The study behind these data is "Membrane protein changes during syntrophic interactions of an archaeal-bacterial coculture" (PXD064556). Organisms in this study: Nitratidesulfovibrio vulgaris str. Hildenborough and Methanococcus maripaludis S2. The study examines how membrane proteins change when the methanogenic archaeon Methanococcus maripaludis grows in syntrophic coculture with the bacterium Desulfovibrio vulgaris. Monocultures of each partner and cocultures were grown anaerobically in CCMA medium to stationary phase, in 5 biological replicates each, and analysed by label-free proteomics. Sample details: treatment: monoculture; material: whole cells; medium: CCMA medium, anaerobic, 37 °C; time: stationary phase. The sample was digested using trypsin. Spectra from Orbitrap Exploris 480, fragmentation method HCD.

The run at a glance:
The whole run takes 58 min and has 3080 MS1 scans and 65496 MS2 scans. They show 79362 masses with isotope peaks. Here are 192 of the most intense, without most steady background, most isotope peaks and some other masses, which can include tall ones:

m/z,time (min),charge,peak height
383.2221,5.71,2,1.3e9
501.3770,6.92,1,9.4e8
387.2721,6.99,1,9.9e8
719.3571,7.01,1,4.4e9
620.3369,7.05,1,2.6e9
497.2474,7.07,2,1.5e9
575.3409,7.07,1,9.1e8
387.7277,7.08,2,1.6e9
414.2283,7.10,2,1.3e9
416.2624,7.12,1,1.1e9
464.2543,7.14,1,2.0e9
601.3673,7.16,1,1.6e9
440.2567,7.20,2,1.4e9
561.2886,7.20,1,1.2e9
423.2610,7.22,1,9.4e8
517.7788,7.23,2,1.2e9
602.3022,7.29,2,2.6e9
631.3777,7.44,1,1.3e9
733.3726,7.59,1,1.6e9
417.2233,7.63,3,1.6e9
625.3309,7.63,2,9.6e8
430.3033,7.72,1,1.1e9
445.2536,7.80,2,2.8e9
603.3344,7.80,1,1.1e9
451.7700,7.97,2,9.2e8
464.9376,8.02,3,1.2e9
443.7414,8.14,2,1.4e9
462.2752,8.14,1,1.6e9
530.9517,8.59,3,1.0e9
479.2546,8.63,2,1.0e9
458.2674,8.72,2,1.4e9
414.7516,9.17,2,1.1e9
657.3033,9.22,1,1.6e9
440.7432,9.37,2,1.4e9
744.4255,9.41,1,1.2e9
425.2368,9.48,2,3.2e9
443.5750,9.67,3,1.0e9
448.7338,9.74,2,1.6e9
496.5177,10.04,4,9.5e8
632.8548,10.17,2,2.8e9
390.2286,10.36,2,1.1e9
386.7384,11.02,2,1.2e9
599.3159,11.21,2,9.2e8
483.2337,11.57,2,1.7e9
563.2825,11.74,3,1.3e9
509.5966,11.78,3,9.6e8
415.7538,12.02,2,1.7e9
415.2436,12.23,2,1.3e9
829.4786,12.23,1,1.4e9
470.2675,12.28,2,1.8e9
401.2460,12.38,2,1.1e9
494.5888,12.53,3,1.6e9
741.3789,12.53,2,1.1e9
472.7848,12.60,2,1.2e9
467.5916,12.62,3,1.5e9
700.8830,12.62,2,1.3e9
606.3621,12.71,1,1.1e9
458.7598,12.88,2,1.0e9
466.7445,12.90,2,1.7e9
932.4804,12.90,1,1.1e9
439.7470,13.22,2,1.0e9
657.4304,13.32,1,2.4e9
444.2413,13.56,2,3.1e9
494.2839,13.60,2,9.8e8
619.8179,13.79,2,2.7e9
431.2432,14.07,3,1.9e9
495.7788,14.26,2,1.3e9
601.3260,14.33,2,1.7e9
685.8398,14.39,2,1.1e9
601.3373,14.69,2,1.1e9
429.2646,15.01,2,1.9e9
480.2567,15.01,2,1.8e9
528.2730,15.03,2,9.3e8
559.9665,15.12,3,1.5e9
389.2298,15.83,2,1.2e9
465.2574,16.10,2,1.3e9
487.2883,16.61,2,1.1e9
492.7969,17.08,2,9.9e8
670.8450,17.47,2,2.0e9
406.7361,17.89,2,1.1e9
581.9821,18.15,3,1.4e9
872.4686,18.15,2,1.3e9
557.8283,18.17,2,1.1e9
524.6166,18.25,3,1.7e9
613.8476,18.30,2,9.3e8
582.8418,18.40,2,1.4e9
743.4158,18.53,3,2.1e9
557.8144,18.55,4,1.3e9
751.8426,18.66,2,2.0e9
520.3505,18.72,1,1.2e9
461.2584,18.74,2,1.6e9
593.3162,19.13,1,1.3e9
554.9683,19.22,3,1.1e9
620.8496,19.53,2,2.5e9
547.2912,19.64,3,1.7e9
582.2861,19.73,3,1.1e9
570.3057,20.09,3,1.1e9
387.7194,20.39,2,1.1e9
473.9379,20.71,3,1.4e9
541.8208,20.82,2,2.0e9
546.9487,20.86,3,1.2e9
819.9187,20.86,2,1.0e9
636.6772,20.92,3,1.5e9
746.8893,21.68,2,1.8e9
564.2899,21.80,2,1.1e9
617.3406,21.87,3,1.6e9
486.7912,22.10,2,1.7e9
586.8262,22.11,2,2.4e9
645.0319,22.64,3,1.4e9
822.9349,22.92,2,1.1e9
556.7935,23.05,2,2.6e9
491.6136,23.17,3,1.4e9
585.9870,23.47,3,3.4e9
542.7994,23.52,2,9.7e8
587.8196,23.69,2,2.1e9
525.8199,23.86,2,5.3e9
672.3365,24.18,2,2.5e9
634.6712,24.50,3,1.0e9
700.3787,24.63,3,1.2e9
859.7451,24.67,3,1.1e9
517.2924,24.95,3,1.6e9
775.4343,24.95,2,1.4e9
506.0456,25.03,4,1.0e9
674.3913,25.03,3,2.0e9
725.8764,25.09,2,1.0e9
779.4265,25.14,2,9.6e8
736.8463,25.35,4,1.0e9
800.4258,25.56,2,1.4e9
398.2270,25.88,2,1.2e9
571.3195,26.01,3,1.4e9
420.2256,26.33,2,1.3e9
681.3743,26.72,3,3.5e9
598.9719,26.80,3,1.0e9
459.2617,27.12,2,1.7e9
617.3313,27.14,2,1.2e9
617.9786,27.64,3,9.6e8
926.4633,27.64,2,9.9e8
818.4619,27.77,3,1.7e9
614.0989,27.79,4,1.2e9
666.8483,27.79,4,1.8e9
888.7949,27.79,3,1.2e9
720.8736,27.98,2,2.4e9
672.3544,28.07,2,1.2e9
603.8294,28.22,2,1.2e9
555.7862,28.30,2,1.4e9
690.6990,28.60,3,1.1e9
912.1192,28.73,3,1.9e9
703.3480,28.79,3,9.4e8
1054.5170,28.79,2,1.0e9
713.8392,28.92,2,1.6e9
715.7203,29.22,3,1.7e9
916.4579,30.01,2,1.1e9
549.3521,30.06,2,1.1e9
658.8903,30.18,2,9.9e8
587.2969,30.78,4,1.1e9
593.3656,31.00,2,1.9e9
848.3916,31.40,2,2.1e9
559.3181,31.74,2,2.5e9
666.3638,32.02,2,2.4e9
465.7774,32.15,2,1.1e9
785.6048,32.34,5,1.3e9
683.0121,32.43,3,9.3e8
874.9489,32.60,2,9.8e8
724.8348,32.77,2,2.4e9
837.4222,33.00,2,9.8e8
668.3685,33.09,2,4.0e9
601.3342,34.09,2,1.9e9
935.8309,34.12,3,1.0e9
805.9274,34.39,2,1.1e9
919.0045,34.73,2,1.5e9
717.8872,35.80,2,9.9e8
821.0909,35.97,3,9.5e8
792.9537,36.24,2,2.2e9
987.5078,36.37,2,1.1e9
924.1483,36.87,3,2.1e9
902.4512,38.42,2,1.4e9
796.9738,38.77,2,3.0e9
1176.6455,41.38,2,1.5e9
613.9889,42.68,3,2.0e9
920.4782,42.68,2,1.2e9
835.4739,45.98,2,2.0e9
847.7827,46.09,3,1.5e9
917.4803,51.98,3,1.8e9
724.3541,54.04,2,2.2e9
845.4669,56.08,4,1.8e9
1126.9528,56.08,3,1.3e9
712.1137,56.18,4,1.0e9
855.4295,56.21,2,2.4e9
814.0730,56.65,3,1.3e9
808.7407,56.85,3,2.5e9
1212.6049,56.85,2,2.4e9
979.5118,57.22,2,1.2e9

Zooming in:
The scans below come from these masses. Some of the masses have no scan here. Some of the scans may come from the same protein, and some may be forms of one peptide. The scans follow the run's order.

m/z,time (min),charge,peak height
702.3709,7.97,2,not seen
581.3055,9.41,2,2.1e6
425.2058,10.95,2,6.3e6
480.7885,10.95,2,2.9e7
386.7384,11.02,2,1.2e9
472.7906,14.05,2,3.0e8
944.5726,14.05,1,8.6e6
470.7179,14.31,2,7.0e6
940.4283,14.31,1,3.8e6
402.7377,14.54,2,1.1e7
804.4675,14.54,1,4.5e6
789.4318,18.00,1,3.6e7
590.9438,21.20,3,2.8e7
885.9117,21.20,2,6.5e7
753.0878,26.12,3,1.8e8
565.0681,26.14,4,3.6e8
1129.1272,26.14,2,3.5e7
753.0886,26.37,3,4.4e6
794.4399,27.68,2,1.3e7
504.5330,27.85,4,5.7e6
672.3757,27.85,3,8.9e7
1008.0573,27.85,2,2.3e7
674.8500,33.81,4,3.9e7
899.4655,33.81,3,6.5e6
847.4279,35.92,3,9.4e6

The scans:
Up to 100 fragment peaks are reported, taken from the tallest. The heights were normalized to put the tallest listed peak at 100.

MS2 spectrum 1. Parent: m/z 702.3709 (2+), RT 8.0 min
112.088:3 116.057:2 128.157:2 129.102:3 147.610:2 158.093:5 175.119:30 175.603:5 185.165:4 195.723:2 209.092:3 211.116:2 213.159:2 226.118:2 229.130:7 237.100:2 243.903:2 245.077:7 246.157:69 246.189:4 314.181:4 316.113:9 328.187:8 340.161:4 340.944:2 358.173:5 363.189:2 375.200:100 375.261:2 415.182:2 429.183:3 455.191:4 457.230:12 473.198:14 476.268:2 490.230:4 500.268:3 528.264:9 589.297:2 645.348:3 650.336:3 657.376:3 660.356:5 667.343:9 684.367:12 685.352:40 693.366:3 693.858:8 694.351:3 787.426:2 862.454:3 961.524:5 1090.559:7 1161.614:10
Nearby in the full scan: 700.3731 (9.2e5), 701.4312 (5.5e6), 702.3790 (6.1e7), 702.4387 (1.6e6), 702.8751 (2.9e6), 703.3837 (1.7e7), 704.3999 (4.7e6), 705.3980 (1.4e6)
Proposed peptides:
- NKAEVKEELSEK | 0.90
Peaks accounted for:
- y3, 363.189
- y4, 476.268
- y7, 862.454
- y8, 961.524
- y9, 1090.559
- y10, 1161.614
- y11^2, 645.348
- b3, 314.181
- y1-H2O, 129.102
- b2-NH3, 226.118
- p-H2O^2, 693.366
- p-NH3^2, 693.858

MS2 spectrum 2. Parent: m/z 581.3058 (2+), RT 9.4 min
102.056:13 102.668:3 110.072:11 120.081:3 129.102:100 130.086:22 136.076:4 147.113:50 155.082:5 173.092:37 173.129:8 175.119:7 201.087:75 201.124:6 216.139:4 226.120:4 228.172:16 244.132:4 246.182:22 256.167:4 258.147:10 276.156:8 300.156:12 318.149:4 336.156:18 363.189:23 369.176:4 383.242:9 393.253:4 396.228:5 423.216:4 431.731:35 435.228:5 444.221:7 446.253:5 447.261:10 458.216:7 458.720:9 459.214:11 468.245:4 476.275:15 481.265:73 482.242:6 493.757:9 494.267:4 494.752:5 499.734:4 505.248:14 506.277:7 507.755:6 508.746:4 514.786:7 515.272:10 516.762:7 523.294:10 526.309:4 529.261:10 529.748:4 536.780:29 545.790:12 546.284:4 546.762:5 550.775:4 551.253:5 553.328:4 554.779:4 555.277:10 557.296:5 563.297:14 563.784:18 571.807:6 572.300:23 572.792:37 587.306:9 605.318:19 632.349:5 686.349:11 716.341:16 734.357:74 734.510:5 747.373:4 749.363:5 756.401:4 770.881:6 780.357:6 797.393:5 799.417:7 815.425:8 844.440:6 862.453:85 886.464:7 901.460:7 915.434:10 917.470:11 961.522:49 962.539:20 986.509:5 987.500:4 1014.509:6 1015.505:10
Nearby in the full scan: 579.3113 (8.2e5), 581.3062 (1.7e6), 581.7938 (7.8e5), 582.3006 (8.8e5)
Against scan 1, the neutral mass is about 242.13 Da lighter. The peaks in common include scan 1's y3, y4, y7 and y8.
Proposed peptides:
- AEVKEELSEK | 0.99
Peaks accounted for:
- y1, 147.113
- y2, 276.156
- y3, 363.189
- y4, 476.275
- y5, 605.318
- y6, 734.357
- y7, 862.453
- y7^2, 431.731
- y8, 961.522
- y8^2, 481.265
- y9^2, 545.790
- b2, 201.087
- b3, 300.156
- b5, 557.296
- b7, 799.417
- b8, 886.464
- b9, 1015.505
- y1-H2O, 129.102
- y1-NH3, 130.086
- y2-H2O, 258.147
- y5-H2O, 587.306
- y6-H2O, 716.341
- y7-H2O, 844.440
- y7-NH3^2, 423.216
- y9-H2O^2, 536.780
- b9-NH3^2, 499.734
- a2, 173.092
- a9, 987.500
- p-H2O^2, 572.300
- p-NH3^2, 572.792
- int LS-CO, 173.129
- int LS, 201.124
- int VK, 228.172
- imm. E, 102.056

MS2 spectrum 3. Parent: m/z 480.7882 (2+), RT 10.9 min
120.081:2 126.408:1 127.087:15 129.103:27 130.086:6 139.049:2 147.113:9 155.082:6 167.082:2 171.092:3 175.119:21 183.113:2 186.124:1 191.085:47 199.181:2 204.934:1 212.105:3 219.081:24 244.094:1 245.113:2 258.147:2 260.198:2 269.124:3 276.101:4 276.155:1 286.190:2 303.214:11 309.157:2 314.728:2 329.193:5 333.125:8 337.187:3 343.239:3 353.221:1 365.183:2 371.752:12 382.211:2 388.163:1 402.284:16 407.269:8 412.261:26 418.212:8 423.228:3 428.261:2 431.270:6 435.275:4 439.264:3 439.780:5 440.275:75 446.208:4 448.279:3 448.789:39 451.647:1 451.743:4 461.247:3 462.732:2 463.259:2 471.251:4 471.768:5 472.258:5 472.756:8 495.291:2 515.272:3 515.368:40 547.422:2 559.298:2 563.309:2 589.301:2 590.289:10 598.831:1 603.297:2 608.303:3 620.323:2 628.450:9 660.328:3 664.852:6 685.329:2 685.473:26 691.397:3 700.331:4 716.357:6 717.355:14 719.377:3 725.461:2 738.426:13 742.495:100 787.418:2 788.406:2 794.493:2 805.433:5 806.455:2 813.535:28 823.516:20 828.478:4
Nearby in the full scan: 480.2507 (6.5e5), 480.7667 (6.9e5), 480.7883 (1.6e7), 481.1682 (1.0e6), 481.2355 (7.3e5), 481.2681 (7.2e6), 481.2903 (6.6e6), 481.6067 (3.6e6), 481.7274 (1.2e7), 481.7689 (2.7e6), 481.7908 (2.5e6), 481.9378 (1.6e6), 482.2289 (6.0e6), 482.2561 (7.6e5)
Proposed peptides:
- M[Oxidation]AGGILVKR | 0.99
Peaks accounted for:
- y1, 175.119
- y2, 303.214
- y3, 402.284
- y4, 515.368
- y5, 628.450
- y5^2, 314.728
- y6, 685.473
- y6^2, 343.239
- y7, 742.495
- y7^2, 371.752
- y8, 813.535
- y8^2, 407.269
- b2, 219.081
- b3, 276.101
- b4, 333.125
- b5, 446.208
- b6, 559.298
- y2-NH3, 286.190
- y7-NH3, 725.461
- b2-CH4SO, 155.082
- b3-CH4SO, 212.105
- b4-CH4SO, 269.124
- b5-CH4SO, 382.211
- b6-CH4SO, 495.291
- a2, 191.085
- a5, 418.212
- p-CH4SO^2, 448.789

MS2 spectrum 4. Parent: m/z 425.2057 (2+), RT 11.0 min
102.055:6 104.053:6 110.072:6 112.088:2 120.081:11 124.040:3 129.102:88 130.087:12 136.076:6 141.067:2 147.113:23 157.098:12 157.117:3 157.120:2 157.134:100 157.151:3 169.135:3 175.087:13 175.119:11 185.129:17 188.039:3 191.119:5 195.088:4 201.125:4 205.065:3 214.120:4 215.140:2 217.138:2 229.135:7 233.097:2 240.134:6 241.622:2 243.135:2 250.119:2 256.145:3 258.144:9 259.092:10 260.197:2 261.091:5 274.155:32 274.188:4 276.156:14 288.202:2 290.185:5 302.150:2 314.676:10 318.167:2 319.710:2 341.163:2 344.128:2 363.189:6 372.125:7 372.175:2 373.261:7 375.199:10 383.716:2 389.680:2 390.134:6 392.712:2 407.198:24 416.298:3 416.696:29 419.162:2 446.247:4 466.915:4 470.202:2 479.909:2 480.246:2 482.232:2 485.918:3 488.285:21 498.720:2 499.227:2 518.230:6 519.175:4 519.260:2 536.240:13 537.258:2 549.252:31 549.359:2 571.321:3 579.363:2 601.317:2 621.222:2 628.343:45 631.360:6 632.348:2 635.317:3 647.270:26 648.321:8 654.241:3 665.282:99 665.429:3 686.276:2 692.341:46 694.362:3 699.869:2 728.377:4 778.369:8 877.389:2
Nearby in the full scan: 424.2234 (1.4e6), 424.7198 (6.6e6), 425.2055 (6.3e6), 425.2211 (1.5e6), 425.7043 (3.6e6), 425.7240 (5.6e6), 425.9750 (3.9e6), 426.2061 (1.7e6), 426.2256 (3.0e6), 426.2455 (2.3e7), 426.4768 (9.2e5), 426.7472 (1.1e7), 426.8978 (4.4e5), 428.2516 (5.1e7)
Proposed peptides:
- AIEEMEK | 0.90
- ALEEMEK | 0.05
The sequence fits with Ile and with Leu.
Fragments explained for the leading candidate:
- y1, 147.113
- y2, 276.156
- y3, 407.198
- y4, 536.240
- y5, 665.282
- y6, 778.369
- b2, 185.129
- y1-H2O, 129.102
- y1-NH3, 130.087
- y2-H2O, 258.144
- y4-H2O, 518.230
- y5-H2O, 647.270
- a2, 157.134
- p-NH3^2, 416.696
- int IE-CO, 215.140
- int EM-CO, 233.097
- int IE, 243.135
- int EE, 259.092
- int EM, 261.091
- int EEM-H2O, 372.125
- int IEE, 372.175
- int EEM, 390.134
- int EEME, 519.175
- imm. E, 102.055
- imm. M, 104.053
Probable second peptide in the scan: GVGM[Oxidation]DVVR (2+), giving b2 157.098, y1 175.119, b3 214.120, y2 274.188, y4 488.285, y5 635.317, y6 692.341

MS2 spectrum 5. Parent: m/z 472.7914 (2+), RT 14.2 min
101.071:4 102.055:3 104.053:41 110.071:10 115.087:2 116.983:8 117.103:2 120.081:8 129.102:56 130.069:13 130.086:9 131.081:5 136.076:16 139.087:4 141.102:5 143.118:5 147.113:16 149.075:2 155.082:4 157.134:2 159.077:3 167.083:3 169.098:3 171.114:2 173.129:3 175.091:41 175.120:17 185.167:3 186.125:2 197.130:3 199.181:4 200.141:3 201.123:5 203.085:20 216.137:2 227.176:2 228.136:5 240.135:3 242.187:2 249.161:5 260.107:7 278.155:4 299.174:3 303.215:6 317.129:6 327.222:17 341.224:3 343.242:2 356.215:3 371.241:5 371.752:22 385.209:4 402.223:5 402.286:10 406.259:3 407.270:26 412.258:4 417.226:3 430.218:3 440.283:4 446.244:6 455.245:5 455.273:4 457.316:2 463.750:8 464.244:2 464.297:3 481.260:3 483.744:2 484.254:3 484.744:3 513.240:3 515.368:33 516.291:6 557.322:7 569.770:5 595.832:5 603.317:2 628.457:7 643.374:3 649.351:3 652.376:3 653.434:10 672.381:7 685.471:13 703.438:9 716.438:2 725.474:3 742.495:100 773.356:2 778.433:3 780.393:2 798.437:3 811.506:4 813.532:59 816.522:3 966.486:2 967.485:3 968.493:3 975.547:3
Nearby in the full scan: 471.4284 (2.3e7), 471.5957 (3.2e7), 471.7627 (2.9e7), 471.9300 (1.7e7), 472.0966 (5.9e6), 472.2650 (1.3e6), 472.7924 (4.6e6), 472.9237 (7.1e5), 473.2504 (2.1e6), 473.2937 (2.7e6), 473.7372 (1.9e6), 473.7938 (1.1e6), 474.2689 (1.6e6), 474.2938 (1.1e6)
Relative to scan 3, this peptide measures about 15.99 Da lighter. The peaks in common include scan 3's y4, y5, y6, y6^2, y7, y7^2, y8 and y8^2. Shifted by that mass: scan 3's b2 to 203.085, b3 to 260.107, b4 to 317.129, b5 to 430.218.
Proposed peptides:
- MAGGILVKR | 0.99
Peaks accounted for:
- y1, 175.120
- y2, 303.215
- y3, 402.286
- y4, 515.368
- y5, 628.457
- y6, 685.471
- y6^2, 343.242
- y7, 742.495
- y7^2, 371.752
- y8, 813.532
- y8^2, 407.270
- b2, 203.085
- b3, 260.107
- b4, 317.129
- b5, 430.218
- y7-NH3, 725.474
- a2, 175.091
- int GI-CO, 143.118
- int GI, 171.114
- int IL-CO, 199.181
- int IL, 227.176
- int GGI, 228.136
- int AGGI, 299.174
- imm. M, 104.053

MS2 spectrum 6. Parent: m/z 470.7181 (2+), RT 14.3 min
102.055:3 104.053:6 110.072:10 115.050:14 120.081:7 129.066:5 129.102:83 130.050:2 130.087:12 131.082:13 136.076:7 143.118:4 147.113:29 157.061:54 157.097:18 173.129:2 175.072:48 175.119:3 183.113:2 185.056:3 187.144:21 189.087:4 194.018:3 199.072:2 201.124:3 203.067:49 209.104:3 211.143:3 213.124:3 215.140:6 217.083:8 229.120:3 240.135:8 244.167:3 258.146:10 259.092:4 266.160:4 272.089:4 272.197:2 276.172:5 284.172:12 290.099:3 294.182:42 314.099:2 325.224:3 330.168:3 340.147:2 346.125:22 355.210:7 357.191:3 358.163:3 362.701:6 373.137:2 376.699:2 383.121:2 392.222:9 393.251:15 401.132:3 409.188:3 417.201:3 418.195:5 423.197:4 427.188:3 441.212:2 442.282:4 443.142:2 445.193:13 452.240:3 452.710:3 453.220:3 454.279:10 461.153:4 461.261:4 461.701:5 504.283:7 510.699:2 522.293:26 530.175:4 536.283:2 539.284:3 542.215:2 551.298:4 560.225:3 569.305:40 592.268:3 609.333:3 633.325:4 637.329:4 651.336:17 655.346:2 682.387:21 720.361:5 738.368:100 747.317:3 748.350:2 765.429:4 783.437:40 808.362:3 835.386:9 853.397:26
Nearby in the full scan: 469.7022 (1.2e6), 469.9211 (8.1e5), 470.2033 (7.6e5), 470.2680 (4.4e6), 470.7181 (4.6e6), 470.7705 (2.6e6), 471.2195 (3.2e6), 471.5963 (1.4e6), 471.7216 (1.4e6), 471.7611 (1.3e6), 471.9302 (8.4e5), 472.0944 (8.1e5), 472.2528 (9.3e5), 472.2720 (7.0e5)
Proposed peptides:
- SDSEEVFK | 0.99
Peaks accounted for:
- y1, 147.113
- y2, 294.182
- y3, 393.251
- y4, 522.293
- y5, 651.336
- y6, 738.368
- y7, 853.397
- b2, 203.067
- b3, 290.099
- y1-H2O, 129.102
- y1-NH3, 130.087
- y2-H2O, 276.172
- y4-H2O, 504.283
- y5-H2O, 633.325
- y6-H2O, 720.361
- y7-H2O, 835.386
- y7-H2O^2, 418.195
- b2-H2O, 185.056
- b3-H2O, 272.089
- b4-H2O, 401.132
- b5-H2O, 530.175
- a2, 175.072
- int SE-CO, 189.087
- int SE-H2O, 199.072
- int EV-CO, 201.124
- int SE, 217.083
- int EV, 229.120
- int EE, 259.092
- int SEE, 346.125
- int EEV, 358.163
- int SEEV, 445.193
- int DSEE, 461.153
- imm. E, 102.055
- imm. F, 120.081
Probable second peptide in the scan: GVTIDVAHK (2+), giving b2 157.097, b3 258.146, y2 284.172, y3 355.210, y4 454.279, y5 569.305, y6 682.387, y7 783.437

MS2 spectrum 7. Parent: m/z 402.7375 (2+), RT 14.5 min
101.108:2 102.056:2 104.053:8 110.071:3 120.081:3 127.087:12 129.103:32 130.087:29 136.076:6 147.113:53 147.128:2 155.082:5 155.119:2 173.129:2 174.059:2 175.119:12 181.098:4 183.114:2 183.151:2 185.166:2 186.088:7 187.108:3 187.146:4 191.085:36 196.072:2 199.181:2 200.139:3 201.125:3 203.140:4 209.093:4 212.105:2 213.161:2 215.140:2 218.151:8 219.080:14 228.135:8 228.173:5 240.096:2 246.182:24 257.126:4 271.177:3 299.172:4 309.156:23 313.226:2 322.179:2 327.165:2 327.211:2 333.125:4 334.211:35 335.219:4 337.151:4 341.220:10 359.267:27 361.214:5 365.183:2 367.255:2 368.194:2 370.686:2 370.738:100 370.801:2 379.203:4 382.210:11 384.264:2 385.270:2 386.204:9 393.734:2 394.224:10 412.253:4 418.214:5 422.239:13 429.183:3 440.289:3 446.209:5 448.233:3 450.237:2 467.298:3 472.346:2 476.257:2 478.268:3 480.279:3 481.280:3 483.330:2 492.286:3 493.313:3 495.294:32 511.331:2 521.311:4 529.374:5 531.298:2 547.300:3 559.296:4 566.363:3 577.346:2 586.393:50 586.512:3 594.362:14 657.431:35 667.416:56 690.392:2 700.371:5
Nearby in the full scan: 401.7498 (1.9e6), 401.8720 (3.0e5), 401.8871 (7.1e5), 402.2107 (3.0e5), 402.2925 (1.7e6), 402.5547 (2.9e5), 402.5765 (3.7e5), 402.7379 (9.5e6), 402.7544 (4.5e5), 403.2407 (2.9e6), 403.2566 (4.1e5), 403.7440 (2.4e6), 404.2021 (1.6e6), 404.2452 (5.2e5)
Against scan 3, this peptide measures about 156.10 Da lighter. Recurring here: scan 3's b2, b4, b5 and b6. Shifted by that mass: scan 3's y2 to 147.113 (y1 here), y3 to 246.182 (y2 here), y4 to 359.267 (y3 here), y5 to 472.346 (y4 here), y6 to 529.374 (y5 here).
Proposed peptides:
- M[Oxidation]AGGILVK | 0.99
Peaks accounted for:
- y1, 147.113
- y2, 246.182
- y3, 359.267
- y4, 472.346
- y5, 529.374
- y6, 586.393
- y7, 657.431
- b2, 219.080
- b4, 333.125
- b5, 446.209
- b6, 559.296
- y1-H2O, 129.103
- y1-NH3, 130.087
- y2-H2O, 228.173
- b2-CH4SO, 155.082
- b3-CH4SO, 212.105
- b5-CH4SO, 382.210
- b6-CH4SO, 495.294
- b7-CH4SO, 594.362
- a2, 191.085
- a5, 418.214
- a6, 531.298
- p-CH4SO^2, 370.738
- p-H2O^2, 393.734
- p-NH3^2, 394.224
- int AGG, 186.088
- int GGI, 228.135
- int AGGI, 299.172
- int GGIL, 341.220
- imm. K, 101.108
- imm. M, 104.053

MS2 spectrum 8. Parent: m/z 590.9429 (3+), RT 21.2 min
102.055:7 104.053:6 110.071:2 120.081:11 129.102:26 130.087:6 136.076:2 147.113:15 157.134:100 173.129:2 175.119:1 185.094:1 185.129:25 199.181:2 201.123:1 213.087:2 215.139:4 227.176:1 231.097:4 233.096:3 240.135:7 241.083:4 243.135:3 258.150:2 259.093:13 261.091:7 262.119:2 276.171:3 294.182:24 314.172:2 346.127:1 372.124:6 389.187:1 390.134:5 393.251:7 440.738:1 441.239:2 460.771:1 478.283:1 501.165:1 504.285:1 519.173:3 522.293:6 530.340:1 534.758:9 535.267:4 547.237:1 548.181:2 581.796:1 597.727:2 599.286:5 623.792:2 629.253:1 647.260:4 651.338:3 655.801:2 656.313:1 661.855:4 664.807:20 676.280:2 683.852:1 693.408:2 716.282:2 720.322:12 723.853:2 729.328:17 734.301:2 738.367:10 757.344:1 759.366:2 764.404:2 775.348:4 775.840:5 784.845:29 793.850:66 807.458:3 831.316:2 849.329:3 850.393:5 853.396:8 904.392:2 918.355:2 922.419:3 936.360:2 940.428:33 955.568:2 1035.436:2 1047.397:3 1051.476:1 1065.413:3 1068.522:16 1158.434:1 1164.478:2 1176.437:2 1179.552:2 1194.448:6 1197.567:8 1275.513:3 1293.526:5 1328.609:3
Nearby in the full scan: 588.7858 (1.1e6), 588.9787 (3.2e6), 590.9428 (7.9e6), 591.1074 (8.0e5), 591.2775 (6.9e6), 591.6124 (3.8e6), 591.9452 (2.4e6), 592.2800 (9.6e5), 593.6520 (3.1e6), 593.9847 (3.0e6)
Relative to scan 6, the neutral mass is about 830.39 Da heavier. The peaks in common include scan 6's y1, y2, y3, y4, y5, y6 and y7.
Proposed peptides:
- AIEEMEKSDSEEVFK | 0.99
Peaks accounted for:
- y1, 147.113
- y2, 294.182
- y3, 393.251
- y4, 522.293
- y5, 651.338
- y6, 738.367
- y7, 853.396
- y8, 940.428
- y9, 1068.522
- y10, 1197.567
- y10^2, 599.286
- y11, 1328.609
- y11^2, 664.807
- y12^2, 729.328
- y13^2, 793.850
- y14^2, 850.393
- b2, 185.129
- b3, 314.172
- y1-H2O, 129.102
- y1-NH3, 130.087
- y2-H2O, 276.171
- y4-H2O, 504.285
- y8-H2O, 922.419
- y10-H2O, 1179.552
- y11-H2O^2, 655.801
- y12-H2O^2, 720.322
- y13-H2O^2, 784.845
- a2, 157.134
- int IE-CO, 215.139
- int EE-CO, 231.097
- int EM-CO, 233.096
- int EE-H2O, 241.083
- int IE, 243.135
- int EE, 259.093
- int EM, 261.091
- int SEE, 346.127
- int EEM-H2O, 372.124
- int MEK, 389.187
- int EEM, 390.134
- int EEME, 519.173
- imm. E, 102.055
- imm. M, 104.053
- imm. F, 120.081

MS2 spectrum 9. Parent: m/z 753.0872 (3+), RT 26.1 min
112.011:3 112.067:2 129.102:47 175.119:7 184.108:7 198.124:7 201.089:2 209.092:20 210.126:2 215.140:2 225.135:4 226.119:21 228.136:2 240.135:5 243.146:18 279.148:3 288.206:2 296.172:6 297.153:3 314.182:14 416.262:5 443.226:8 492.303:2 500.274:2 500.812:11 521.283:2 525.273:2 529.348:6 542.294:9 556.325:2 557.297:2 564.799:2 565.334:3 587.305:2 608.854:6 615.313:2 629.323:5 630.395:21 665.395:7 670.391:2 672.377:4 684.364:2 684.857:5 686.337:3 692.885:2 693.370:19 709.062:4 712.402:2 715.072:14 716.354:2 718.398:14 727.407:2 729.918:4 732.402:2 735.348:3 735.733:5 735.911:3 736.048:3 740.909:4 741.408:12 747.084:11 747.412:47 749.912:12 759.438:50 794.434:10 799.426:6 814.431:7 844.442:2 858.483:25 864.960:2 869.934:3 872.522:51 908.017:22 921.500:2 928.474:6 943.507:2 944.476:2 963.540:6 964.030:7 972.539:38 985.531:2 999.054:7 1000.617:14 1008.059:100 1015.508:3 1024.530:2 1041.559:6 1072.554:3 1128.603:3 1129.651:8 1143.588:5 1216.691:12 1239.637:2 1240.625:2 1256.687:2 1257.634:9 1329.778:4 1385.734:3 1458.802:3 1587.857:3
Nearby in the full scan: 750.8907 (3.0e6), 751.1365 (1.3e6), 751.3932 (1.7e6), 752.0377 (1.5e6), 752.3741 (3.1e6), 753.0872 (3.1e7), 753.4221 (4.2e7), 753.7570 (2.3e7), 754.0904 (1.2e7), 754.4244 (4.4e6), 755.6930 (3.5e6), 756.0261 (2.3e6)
Compared with scan 1, this peptide measures about 853.51 Da heavier. The peaks in common include scan 1's b3. Shifted by that mass: scan 1's y3 to 1216.691 (y10 here), y4 to 1329.778 (y11 here).
Proposed peptides:
- NKAEVKEELSEKIETLQLR | 0.99
Peaks accounted for:
- y1, 175.119
- y2, 288.206
- y3, 416.262
- y4, 529.348
- y5, 630.395
- y6, 759.438
- y7, 872.522
- y8, 1000.617
- y8^2, 500.812
- y9, 1129.651
- y9^2, 565.334
- y10, 1216.691
- y10^2, 608.854
- y11, 1329.778
- y11^2, 665.395
- y12^2, 729.918
- y13, 1587.857
- y13^2, 794.434
- y14^2, 858.483
- y15^2, 908.017
- y16^2, 972.539
- y17^2, 1008.059
- y17^3, 672.377
- y18^3, 715.072
- b2, 243.146
- b3, 314.182
- b4, 443.226
- b5, 542.294
- b6, 670.391
- b7, 799.426
- b8, 928.474
- b9, 1041.559
- b9^2, 521.283
- b10^2, 564.799
- b11, 1257.634
- b11^2, 629.323
- b12, 1385.734
- b12^2, 693.370
- b13^2, 749.912
- b14^2, 814.431
- b15^2, 864.960
- b16^2, 921.500
- b17^2, 985.531
- y8-NH3^2, 492.303
- y9-H2O^2, 556.325
- y16-H2O^2, 963.540
- y16-NH3^2, 964.030
- y17-H2O^2, 999.054
- b2-H2O, 225.135
- b2-NH3, 226.119
- b3-H2O, 296.172
- b3-NH3, 297.153
- b5-NH3, 525.273
- b9-NH3, 1024.530
- b12-H2O^2, 684.364
- b12-NH3^2, 684.857
- b13-H2O^2, 740.909
- p-H2O^3, 747.084
- p-NH3^3, 747.412
- int AE, 201.089
- int TL, 215.140
- int KEEL, 500.274

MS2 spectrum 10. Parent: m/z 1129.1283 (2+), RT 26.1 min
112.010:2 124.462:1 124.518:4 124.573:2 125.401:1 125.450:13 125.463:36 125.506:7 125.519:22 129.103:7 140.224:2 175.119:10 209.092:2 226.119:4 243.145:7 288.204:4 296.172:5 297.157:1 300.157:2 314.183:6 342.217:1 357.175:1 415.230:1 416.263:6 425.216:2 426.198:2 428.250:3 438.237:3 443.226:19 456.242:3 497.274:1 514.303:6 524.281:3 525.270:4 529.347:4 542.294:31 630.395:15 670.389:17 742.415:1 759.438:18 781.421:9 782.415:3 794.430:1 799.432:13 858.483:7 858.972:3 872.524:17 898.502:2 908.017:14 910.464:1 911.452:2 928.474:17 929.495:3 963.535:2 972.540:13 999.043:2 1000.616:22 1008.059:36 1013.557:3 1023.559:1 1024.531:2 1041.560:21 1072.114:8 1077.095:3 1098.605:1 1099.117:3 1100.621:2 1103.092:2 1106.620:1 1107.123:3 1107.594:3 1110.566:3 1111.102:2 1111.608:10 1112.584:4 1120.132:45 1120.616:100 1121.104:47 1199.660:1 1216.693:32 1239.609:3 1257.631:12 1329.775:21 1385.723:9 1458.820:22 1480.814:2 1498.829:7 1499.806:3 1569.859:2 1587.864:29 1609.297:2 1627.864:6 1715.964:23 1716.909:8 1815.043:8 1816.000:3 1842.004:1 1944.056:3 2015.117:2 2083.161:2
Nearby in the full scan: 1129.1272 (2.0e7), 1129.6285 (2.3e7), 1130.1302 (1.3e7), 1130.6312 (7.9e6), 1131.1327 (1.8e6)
Same neutral mass as scan 9, at another charge and at about the same time. Shared peaks include scan 9's y10, y11, y13, y13^2, y14^2, y15^2, y16^2 and y17^2.
Proposed peptides:
- NKAEVKEELSEKIETLQLR | 0.99
Peaks accounted for:
- y1, 175.119
- y2, 288.204
- y3, 416.263
- y4, 529.347
- y5, 630.395
- y6, 759.438
- y7, 872.524
- y8, 1000.616
- y10, 1216.693
- y11, 1329.775
- y12, 1458.820
- y13, 1587.864
- y13^2, 794.430
- y14, 1715.964
- y14^2, 858.483
- y15, 1815.043
- y15^2, 908.017
- y16, 1944.056
- y16^2, 972.540
- y17, 2015.117
- y17^2, 1008.059
- y18^2, 1072.114
- b2, 243.145
- b3, 314.183
- b4, 443.226
- b5, 542.294
- b6, 670.389
- b7, 799.432
- b8, 928.474
- b9, 1041.560
- b11, 1257.631
- b12, 1385.723
- b13, 1498.829
- b14, 1627.864
- b16, 1842.004
- y6-NH3, 742.415
- y10-NH3, 1199.660
- y13-H2O, 1569.859
- y16-H2O^2, 963.535
- y17-H2O^2, 999.043
- b2-NH3, 226.119
- b3-H2O, 296.172
- b3-NH3, 297.157
- b4-H2O, 425.216
- b4-NH3, 426.198
- b5-H2O, 524.281
- b5-NH3, 525.270
- b7-H2O, 781.421
- b7-NH3, 782.415
- b8-H2O, 910.464
- b8-NH3, 911.452
- b9-H2O, 1023.559
- b9-NH3, 1024.531
- b13-H2O, 1480.814
- a4, 415.230
- a5, 514.303
- p-H2O^2, 1120.132
- p-NH3^2, 1120.616
- int AEV, 300.157
- int KAEV, 428.250

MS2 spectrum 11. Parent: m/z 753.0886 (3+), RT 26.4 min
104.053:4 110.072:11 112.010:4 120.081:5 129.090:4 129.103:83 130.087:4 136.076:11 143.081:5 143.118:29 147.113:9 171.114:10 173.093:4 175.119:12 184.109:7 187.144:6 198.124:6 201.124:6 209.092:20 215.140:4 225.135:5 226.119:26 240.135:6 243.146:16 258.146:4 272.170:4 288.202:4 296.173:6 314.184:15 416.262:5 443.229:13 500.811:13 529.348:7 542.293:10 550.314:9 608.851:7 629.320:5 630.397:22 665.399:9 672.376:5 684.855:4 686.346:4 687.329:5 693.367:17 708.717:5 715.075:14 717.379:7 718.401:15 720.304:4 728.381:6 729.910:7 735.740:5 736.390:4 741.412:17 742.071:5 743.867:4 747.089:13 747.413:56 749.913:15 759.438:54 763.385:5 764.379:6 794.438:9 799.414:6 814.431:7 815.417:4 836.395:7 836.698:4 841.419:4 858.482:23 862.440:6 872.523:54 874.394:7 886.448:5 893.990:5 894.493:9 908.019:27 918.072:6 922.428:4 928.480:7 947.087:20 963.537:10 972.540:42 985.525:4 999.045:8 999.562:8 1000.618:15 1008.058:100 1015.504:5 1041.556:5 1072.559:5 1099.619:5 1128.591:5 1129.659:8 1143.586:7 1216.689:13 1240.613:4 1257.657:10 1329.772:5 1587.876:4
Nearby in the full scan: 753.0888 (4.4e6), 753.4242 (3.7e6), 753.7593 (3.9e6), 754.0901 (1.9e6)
The same neutral mass as scan 10, in a different charge state and at about the same time. Shared peaks include that scan's y10, y11, y13, y13^2, y14^2, y15^2, y16^2 and y17^2.
Proposed peptides:
- NKAEVKEELSEKIETLQLR | 0.99
Peaks accounted for:
- y1, 175.119
- y2, 288.202
- y3, 416.262
- y4, 529.348
- y5, 630.397
- y6, 759.438
- y7, 872.523
- y8, 1000.618
- y8^2, 500.811
- y9, 1129.659
- y10, 1216.689
- y10^2, 608.851
- y11, 1329.772
- y11^2, 665.399
- y12^2, 729.910
- y13, 1587.876
- y13^2, 794.438
- y14^2, 858.482
- y15^2, 908.019
- y16^2, 972.540
- y17^2, 1008.058
- y17^3, 672.376
- y18^3, 715.075
- b2, 243.146
- b3, 314.184
- b4, 443.229
- b5, 542.293
- b8, 928.480
- b9, 1041.556
- b10, 1128.591
- b11, 1257.657
- b11^2, 629.320
- b12^2, 693.367
- b13^2, 749.913
- b14^2, 814.431
- b17^2, 985.525
- y16-H2O^2, 963.537
- y17-H2O^2, 999.045
- b2-H2O, 225.135
- b2-NH3, 226.119
- b3-H2O, 296.173
- b11-NH3, 1240.613
- b12-NH3^2, 684.855
- p-H2O^3, 747.089
- p-NH3^3, 747.413
- int TL-CO, 187.144
- int LS, 201.124
- int TL, 215.140
- int KE-H2O, 240.135
- int KE, 258.146

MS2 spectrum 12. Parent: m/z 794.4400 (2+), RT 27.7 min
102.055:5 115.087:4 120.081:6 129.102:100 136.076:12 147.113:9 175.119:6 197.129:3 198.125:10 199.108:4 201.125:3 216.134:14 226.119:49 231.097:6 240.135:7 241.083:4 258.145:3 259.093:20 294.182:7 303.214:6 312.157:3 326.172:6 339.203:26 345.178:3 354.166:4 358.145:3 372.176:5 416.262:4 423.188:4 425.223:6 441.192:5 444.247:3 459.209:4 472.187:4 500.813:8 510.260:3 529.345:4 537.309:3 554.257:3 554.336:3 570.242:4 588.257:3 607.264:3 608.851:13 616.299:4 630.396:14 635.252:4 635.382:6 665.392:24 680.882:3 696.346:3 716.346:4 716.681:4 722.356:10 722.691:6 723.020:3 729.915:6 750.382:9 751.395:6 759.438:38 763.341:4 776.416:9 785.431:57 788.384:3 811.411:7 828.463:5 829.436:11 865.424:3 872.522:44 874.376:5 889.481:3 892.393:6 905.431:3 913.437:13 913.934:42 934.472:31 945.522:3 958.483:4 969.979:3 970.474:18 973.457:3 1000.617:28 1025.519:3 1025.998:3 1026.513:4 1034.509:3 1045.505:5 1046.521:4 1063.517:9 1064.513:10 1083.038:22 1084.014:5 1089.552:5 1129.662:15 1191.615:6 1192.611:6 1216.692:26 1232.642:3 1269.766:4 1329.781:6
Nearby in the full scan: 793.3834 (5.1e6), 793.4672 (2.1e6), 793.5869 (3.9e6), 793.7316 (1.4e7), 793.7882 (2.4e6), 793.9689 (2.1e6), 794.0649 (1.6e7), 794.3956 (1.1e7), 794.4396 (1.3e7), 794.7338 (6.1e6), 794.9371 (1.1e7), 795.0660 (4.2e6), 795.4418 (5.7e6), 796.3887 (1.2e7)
Relative to scan 9, the neutral mass is about 669.37 Da lighter. Shared peaks include scan 9's y8, y8^2, y9, y10, y10^2, y11, y11^2 and y12^2. Moved by the same mass: that scan's b8 to 259.093 (b2 here), b9 to 372.176 (b3 here), b11 to 588.257 (b5 here), b12 to 716.346 (b6 here).
Proposed peptides:
- EELSEKIETLQLR | 0.99
Peaks accounted for:
- y1, 175.119
- y3, 416.262
- y4, 529.345
- y5, 630.396
- y6, 759.438
- y7, 872.522
- y8, 1000.617
- y8^2, 500.813
- y9, 1129.662
- y10, 1216.692
- y10^2, 608.851
- y11, 1329.781
- y11^2, 665.392
- y12^2, 729.915
- b2, 259.093
- b3, 372.176
- b4, 459.209
- b5, 588.257
- b6, 716.346
- b7, 829.436
- b8, 958.483
- b2-H2O, 241.083
- b3-H2O, 354.166
- b5-H2O, 570.242
- a1, 102.055
- a2, 231.097
- p-H2O^2, 785.431
- int SEK, 345.178
Probable second peptide in the scan: SKPQIPMENYKEPSPVEMFK (3+), giving y1 147.113, b2 216.134, y2 294.182, y3 425.223, y8 934.472, y9 1063.517, y10 1191.615

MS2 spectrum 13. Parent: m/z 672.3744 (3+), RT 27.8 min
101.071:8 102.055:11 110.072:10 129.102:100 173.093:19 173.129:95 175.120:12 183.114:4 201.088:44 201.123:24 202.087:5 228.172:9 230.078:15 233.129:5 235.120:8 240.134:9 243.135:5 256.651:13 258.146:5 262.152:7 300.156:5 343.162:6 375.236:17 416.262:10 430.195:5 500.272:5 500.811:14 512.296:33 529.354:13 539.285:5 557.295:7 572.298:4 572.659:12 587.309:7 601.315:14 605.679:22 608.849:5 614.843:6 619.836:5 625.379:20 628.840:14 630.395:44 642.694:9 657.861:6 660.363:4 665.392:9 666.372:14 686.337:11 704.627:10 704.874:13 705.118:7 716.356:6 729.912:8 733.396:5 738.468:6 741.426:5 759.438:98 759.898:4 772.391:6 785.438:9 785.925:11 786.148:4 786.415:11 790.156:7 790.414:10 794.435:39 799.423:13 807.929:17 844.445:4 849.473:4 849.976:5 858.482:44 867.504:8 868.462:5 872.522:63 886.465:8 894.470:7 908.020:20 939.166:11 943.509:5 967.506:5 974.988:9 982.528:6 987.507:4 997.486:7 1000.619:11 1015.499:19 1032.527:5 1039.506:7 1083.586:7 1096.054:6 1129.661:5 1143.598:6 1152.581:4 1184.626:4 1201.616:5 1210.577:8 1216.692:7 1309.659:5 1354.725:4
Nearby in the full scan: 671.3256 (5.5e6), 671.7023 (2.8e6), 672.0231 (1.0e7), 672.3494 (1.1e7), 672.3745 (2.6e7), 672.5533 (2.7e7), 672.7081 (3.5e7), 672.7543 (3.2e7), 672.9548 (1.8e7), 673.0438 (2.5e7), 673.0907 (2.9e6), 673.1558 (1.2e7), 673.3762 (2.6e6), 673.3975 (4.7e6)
Compared with scan 9, the neutral mass is about 242.14 Da lighter. Shared peaks include scan 9's y9, y10, y10^2, y11^2, y12^2, y13^2, y14^2 and y15^2. Moved by the same mass: that scan's b4 to 201.088 (b2 here), b5 to 300.156 (b3 here), b7 to 557.295 (b5 here), b8 to 686.337 (b6 here), b9 to 799.423 (b7 here).
Proposed peptides:
- AEVKEELSEKIETLQLR | 0.99
Peaks accounted for:
- y1, 175.120
- y3, 416.262
- y5, 630.395
- y6, 759.438
- y7, 872.522
- y8, 1000.619
- y8^2, 500.811
- y9, 1129.661
- y10, 1216.692
- y10^2, 608.849
- y11^2, 665.392
- y12^2, 729.912
- y13^2, 794.435
- y14^2, 858.482
- y14^3, 572.659
- y15^2, 908.020
- y15^3, 605.679
- b2, 201.088
- b3, 300.156
- b5, 557.295
- b6, 686.337
- b7, 799.423
- b9, 1015.499
- b10, 1143.598
- b10^2, 572.298
- b11^2, 628.840
- y6-H2O, 741.426
- y13-NH3^2, 785.925
- y14-H2O^2, 849.473
- y14-NH3^2, 849.976
- b5-H2O, 539.285
- b9-H2O, 997.486
- b11-H2O^2, 619.836
- a2, 173.093
- a9, 987.507
- p-H2O^3, 666.372
- int LS-CO, 173.129
- int LS-H2O, 183.114
- int LS, 201.123
- int VK, 228.172
- int KE-H2O, 240.134
- int EL, 243.135
- int KE, 258.146
- int KEEL, 500.272
- imm. Q, 101.071
- imm. E, 102.055

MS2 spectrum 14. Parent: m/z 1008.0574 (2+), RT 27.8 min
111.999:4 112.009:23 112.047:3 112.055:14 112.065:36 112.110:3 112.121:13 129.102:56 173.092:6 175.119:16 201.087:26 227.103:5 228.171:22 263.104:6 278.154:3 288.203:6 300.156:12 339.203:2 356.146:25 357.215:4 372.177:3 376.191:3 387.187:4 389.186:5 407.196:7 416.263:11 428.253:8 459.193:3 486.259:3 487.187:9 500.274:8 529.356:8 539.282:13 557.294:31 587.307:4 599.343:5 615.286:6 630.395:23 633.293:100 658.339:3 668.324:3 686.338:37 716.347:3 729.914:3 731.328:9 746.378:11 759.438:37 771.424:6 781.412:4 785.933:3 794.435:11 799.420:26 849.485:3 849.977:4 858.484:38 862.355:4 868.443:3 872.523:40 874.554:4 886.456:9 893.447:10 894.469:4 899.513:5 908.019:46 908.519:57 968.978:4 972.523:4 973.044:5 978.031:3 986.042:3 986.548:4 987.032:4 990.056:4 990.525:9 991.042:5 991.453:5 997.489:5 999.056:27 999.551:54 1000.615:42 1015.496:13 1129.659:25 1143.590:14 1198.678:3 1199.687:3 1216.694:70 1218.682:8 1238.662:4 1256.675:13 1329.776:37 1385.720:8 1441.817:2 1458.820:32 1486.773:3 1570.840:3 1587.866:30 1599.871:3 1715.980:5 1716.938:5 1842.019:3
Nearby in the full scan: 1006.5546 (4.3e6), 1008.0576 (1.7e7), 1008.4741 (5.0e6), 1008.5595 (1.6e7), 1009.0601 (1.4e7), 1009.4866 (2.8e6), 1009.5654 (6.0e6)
Same neutral mass as scan 13, at another charge and at about the same time. Shared peaks include that scan's y7, y8, y9, y10, y12^2, y13^2, y14^2 and y15^2.
Proposed peptides:
- AEVKEELSEKIETLQLR | 0.99
Peaks accounted for:
- y1, 175.119
- y2, 288.203
- y3, 416.263
- y5, 630.395
- y6, 759.438
- y7, 872.523
- y8, 1000.615
- y9, 1129.659
- y10, 1216.694
- y11, 1329.776
- y12, 1458.820
- y12^2, 729.914
- y13, 1587.866
- y13^2, 794.435
- y14^2, 858.484
- y15^2, 908.019
- b2, 201.087
- b3, 300.156
- b4, 428.253
- b5, 557.294
- b6, 686.338
- b7, 799.420
- b8, 886.456
- b9, 1015.496
- b10, 1143.590
- b11, 1256.675
- b12, 1385.720
- b13, 1486.773
- y10-H2O, 1198.678
- y13-NH3, 1570.840
- y14-H2O^2, 849.485
- y14-NH3^2, 849.977
- b5-H2O, 539.282
- b6-H2O, 668.324
- b7-H2O, 781.412
- b8-H2O, 868.443
- b9-H2O, 997.489
- b11-H2O, 1238.662
- a2, 173.092
- a6, 658.339
- a7, 771.424
- p-H2O^2, 999.056
- p-NH3^2, 999.551
- int VK, 228.171
- int EVK-H2O, 339.203
- int EVK, 357.215
- int EEL, 372.177
- int KEE, 387.187
- int EVKE, 486.259
- int KEEL, 500.274
- y15^2+i, 908.519
- y10-H2O+i, 1199.687

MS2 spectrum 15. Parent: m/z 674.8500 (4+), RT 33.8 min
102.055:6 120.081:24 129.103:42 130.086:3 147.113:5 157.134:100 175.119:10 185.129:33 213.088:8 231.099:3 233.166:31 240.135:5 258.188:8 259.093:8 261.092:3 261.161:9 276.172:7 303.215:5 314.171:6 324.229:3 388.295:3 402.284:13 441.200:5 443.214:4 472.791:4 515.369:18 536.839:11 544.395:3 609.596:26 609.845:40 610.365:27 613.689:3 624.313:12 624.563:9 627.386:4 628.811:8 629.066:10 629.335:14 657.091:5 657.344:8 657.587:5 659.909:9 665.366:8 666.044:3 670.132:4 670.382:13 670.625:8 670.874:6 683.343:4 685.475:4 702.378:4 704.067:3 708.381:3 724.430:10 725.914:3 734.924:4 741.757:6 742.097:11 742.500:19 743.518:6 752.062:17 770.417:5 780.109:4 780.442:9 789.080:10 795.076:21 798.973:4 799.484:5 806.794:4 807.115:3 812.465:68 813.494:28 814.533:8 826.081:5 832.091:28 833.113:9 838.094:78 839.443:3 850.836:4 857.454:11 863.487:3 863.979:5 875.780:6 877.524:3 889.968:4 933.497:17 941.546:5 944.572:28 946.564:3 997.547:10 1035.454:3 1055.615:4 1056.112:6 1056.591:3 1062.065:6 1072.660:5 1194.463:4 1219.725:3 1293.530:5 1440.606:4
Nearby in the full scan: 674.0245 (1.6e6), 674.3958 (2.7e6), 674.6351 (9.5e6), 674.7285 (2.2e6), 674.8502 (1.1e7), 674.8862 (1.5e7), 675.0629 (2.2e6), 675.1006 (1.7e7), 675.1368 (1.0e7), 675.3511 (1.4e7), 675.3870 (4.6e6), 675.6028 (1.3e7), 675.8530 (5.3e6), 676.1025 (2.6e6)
Compared with scan 8, the neutral mass is about 925.56 Da heavier. Shared peaks include scan 8's b2 and b3. Shifted by that mass, divided by the ion's charge: that scan's y1 to 1072.660 (y10 here), y10^2 to 1062.065 (y19^2 here).
Proposed peptides:
- AIEEMEKSDSEEVFKMAGGILVKR | 0.99
Peaks accounted for:
- y1, 175.119
- y2, 303.215
- y3, 402.284
- y4, 515.369
- y4^2, 258.188
- y6, 685.475
- y7, 742.500
- y9, 944.572
- y9^2, 472.791
- y10, 1072.660
- y10^2, 536.839
- y12^2, 659.909
- y13^2, 724.430
- y17^2, 933.497
- y18^2, 997.547
- y18^3, 665.366
- y19^2, 1062.065
- y19^3, 708.381
- y20^3, 752.062
- y21^3, 795.076
- y22^3, 838.094
- y23^3, 875.780
- y23^4, 657.091
- b2, 185.129
- b3, 314.171
- b4, 443.214
- y14-NH3^2, 780.442
- a2, 157.134
- int EE-CO, 231.099
- int EE, 259.093
- int EM, 261.092
- int FK, 276.172
- imm. E, 102.055
- imm. F, 120.081
- y23^4+i, 657.344

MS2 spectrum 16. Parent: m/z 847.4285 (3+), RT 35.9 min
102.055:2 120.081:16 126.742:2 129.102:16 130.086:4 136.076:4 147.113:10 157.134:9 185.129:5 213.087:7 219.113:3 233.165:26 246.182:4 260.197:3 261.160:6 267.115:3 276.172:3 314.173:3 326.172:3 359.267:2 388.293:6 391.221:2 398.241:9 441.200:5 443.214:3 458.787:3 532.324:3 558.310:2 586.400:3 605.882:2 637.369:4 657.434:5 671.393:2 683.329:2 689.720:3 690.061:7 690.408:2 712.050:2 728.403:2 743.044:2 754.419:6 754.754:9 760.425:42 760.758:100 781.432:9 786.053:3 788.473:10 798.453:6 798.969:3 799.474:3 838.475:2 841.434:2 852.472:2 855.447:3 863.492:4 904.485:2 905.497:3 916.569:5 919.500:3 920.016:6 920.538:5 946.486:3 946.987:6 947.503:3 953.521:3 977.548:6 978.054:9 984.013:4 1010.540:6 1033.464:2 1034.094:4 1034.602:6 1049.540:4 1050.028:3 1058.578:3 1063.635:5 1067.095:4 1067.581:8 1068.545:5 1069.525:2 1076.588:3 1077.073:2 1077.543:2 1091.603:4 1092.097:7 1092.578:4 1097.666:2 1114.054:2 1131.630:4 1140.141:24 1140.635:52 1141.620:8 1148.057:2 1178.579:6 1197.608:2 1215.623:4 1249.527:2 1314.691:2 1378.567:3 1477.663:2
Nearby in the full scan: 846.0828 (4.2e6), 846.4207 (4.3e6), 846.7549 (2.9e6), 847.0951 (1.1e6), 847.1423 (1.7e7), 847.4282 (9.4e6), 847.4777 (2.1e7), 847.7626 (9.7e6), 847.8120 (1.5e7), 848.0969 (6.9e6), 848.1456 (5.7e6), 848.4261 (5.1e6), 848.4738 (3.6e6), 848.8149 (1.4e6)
Relative to scan 15, this peptide measures about 156.11 Da lighter. The peaks in common include scan 15's b2, b3 and b4. Shifted by that mass: scan 15's y2 to 147.113 (y1 here), y3 to 246.182 (y2 here), y4 to 359.267 (y3 here), y7 to 586.400 (y6 here), y9 to 788.473 (y8 here).
Proposed peptides:
- AIEEMEKSDSEEVFKMAGGILVK | 0.99
Peaks accounted for:
- y1, 147.113
- y2, 246.182
- y3, 359.267
- y6, 586.400
- y7, 657.434
- y8, 788.473
- y9, 916.569
- y9^2, 458.787
- y10, 1063.635
- y10^2, 532.324
- y14^2, 754.419
- y16^2, 855.447
- y17^2, 919.500
- y18^2, 984.013
- y19^2, 1049.540
- y20^2, 1114.054
- y20^3, 743.044
- y21^2, 1178.579
- y21^3, 786.053
- b2, 185.129
- b3, 314.173
- b4, 443.214
- b9, 1033.464
- b11, 1249.527
- b12, 1378.567
- b13, 1477.663
- b21^2, 1148.057
- y1-H2O, 129.102
- y1-NH3, 130.086
- y12-H2O^2, 637.369
- a2, 157.134
- p-H2O^3, 841.434
- imm. E, 102.055
- imm. F, 120.081
Probable second peptide in the scan: YMDNNEFDVVVFDTAPTGHTLR (3+), giving y7 781.432, y8 852.472, y9 953.521, y10 1068.545, y11 1215.623, y12 1314.691

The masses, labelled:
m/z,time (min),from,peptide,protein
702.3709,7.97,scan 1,NKAEVKEELSEK,pfdB
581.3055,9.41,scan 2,AEVKEELSEK,pfdB
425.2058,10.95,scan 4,AIEEMEK,pfdB
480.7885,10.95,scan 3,M[Oxidation]AGGILVKR,pfdB
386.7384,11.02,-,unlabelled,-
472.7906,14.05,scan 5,MAGGILVKR,pfdB
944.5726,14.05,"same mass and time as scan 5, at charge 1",MAGGILVKR,pfdB
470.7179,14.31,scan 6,SDSEEVFK,pfdB
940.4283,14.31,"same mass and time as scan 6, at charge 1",SDSEEVFK,pfdB
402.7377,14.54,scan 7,M[Oxidation]AGGILVK,pfdB
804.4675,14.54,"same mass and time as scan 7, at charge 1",M[Oxidation]AGGILVK,pfdB
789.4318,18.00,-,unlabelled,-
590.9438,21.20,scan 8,AIEEMEKSDSEEVFK,pfdB
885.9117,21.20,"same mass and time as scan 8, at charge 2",AIEEMEKSDSEEVFK,pfdB
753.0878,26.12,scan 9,NKAEVKEELSEKIETLQLR,pfdB
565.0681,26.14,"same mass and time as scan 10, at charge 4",NKAEVKEELSEKIETLQLR,pfdB
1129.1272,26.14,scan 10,NKAEVKEELSEKIETLQLR,pfdB
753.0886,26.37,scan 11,NKAEVKEELSEKIETLQLR,pfdB
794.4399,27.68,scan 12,EELSEKIETLQLR,pfdB
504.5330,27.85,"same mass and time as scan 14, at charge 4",AEVKEELSEKIETLQLR,pfdB
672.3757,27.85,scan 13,AEVKEELSEKIETLQLR,pfdB
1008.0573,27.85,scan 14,AEVKEELSEKIETLQLR,pfdB
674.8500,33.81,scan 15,AIEEMEKSDSEEVFKMAGGILVKR,pfdB
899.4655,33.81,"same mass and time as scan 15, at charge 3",AIEEMEKSDSEEVFKMAGGILVKR,pfdB
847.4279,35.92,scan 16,AIEEMEKSDSEEVFKMAGGILVK,pfdB

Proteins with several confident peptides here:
- Scans 1, 2, 3, 4, 5, 6, 7, 8, 9, 10, 11, 12, 13, 14, 15 and 16: 12 peptides of Prefoldin subunit beta (pfdB, Q6M0M5). These scans cover residues 41-83 of its 113 residues.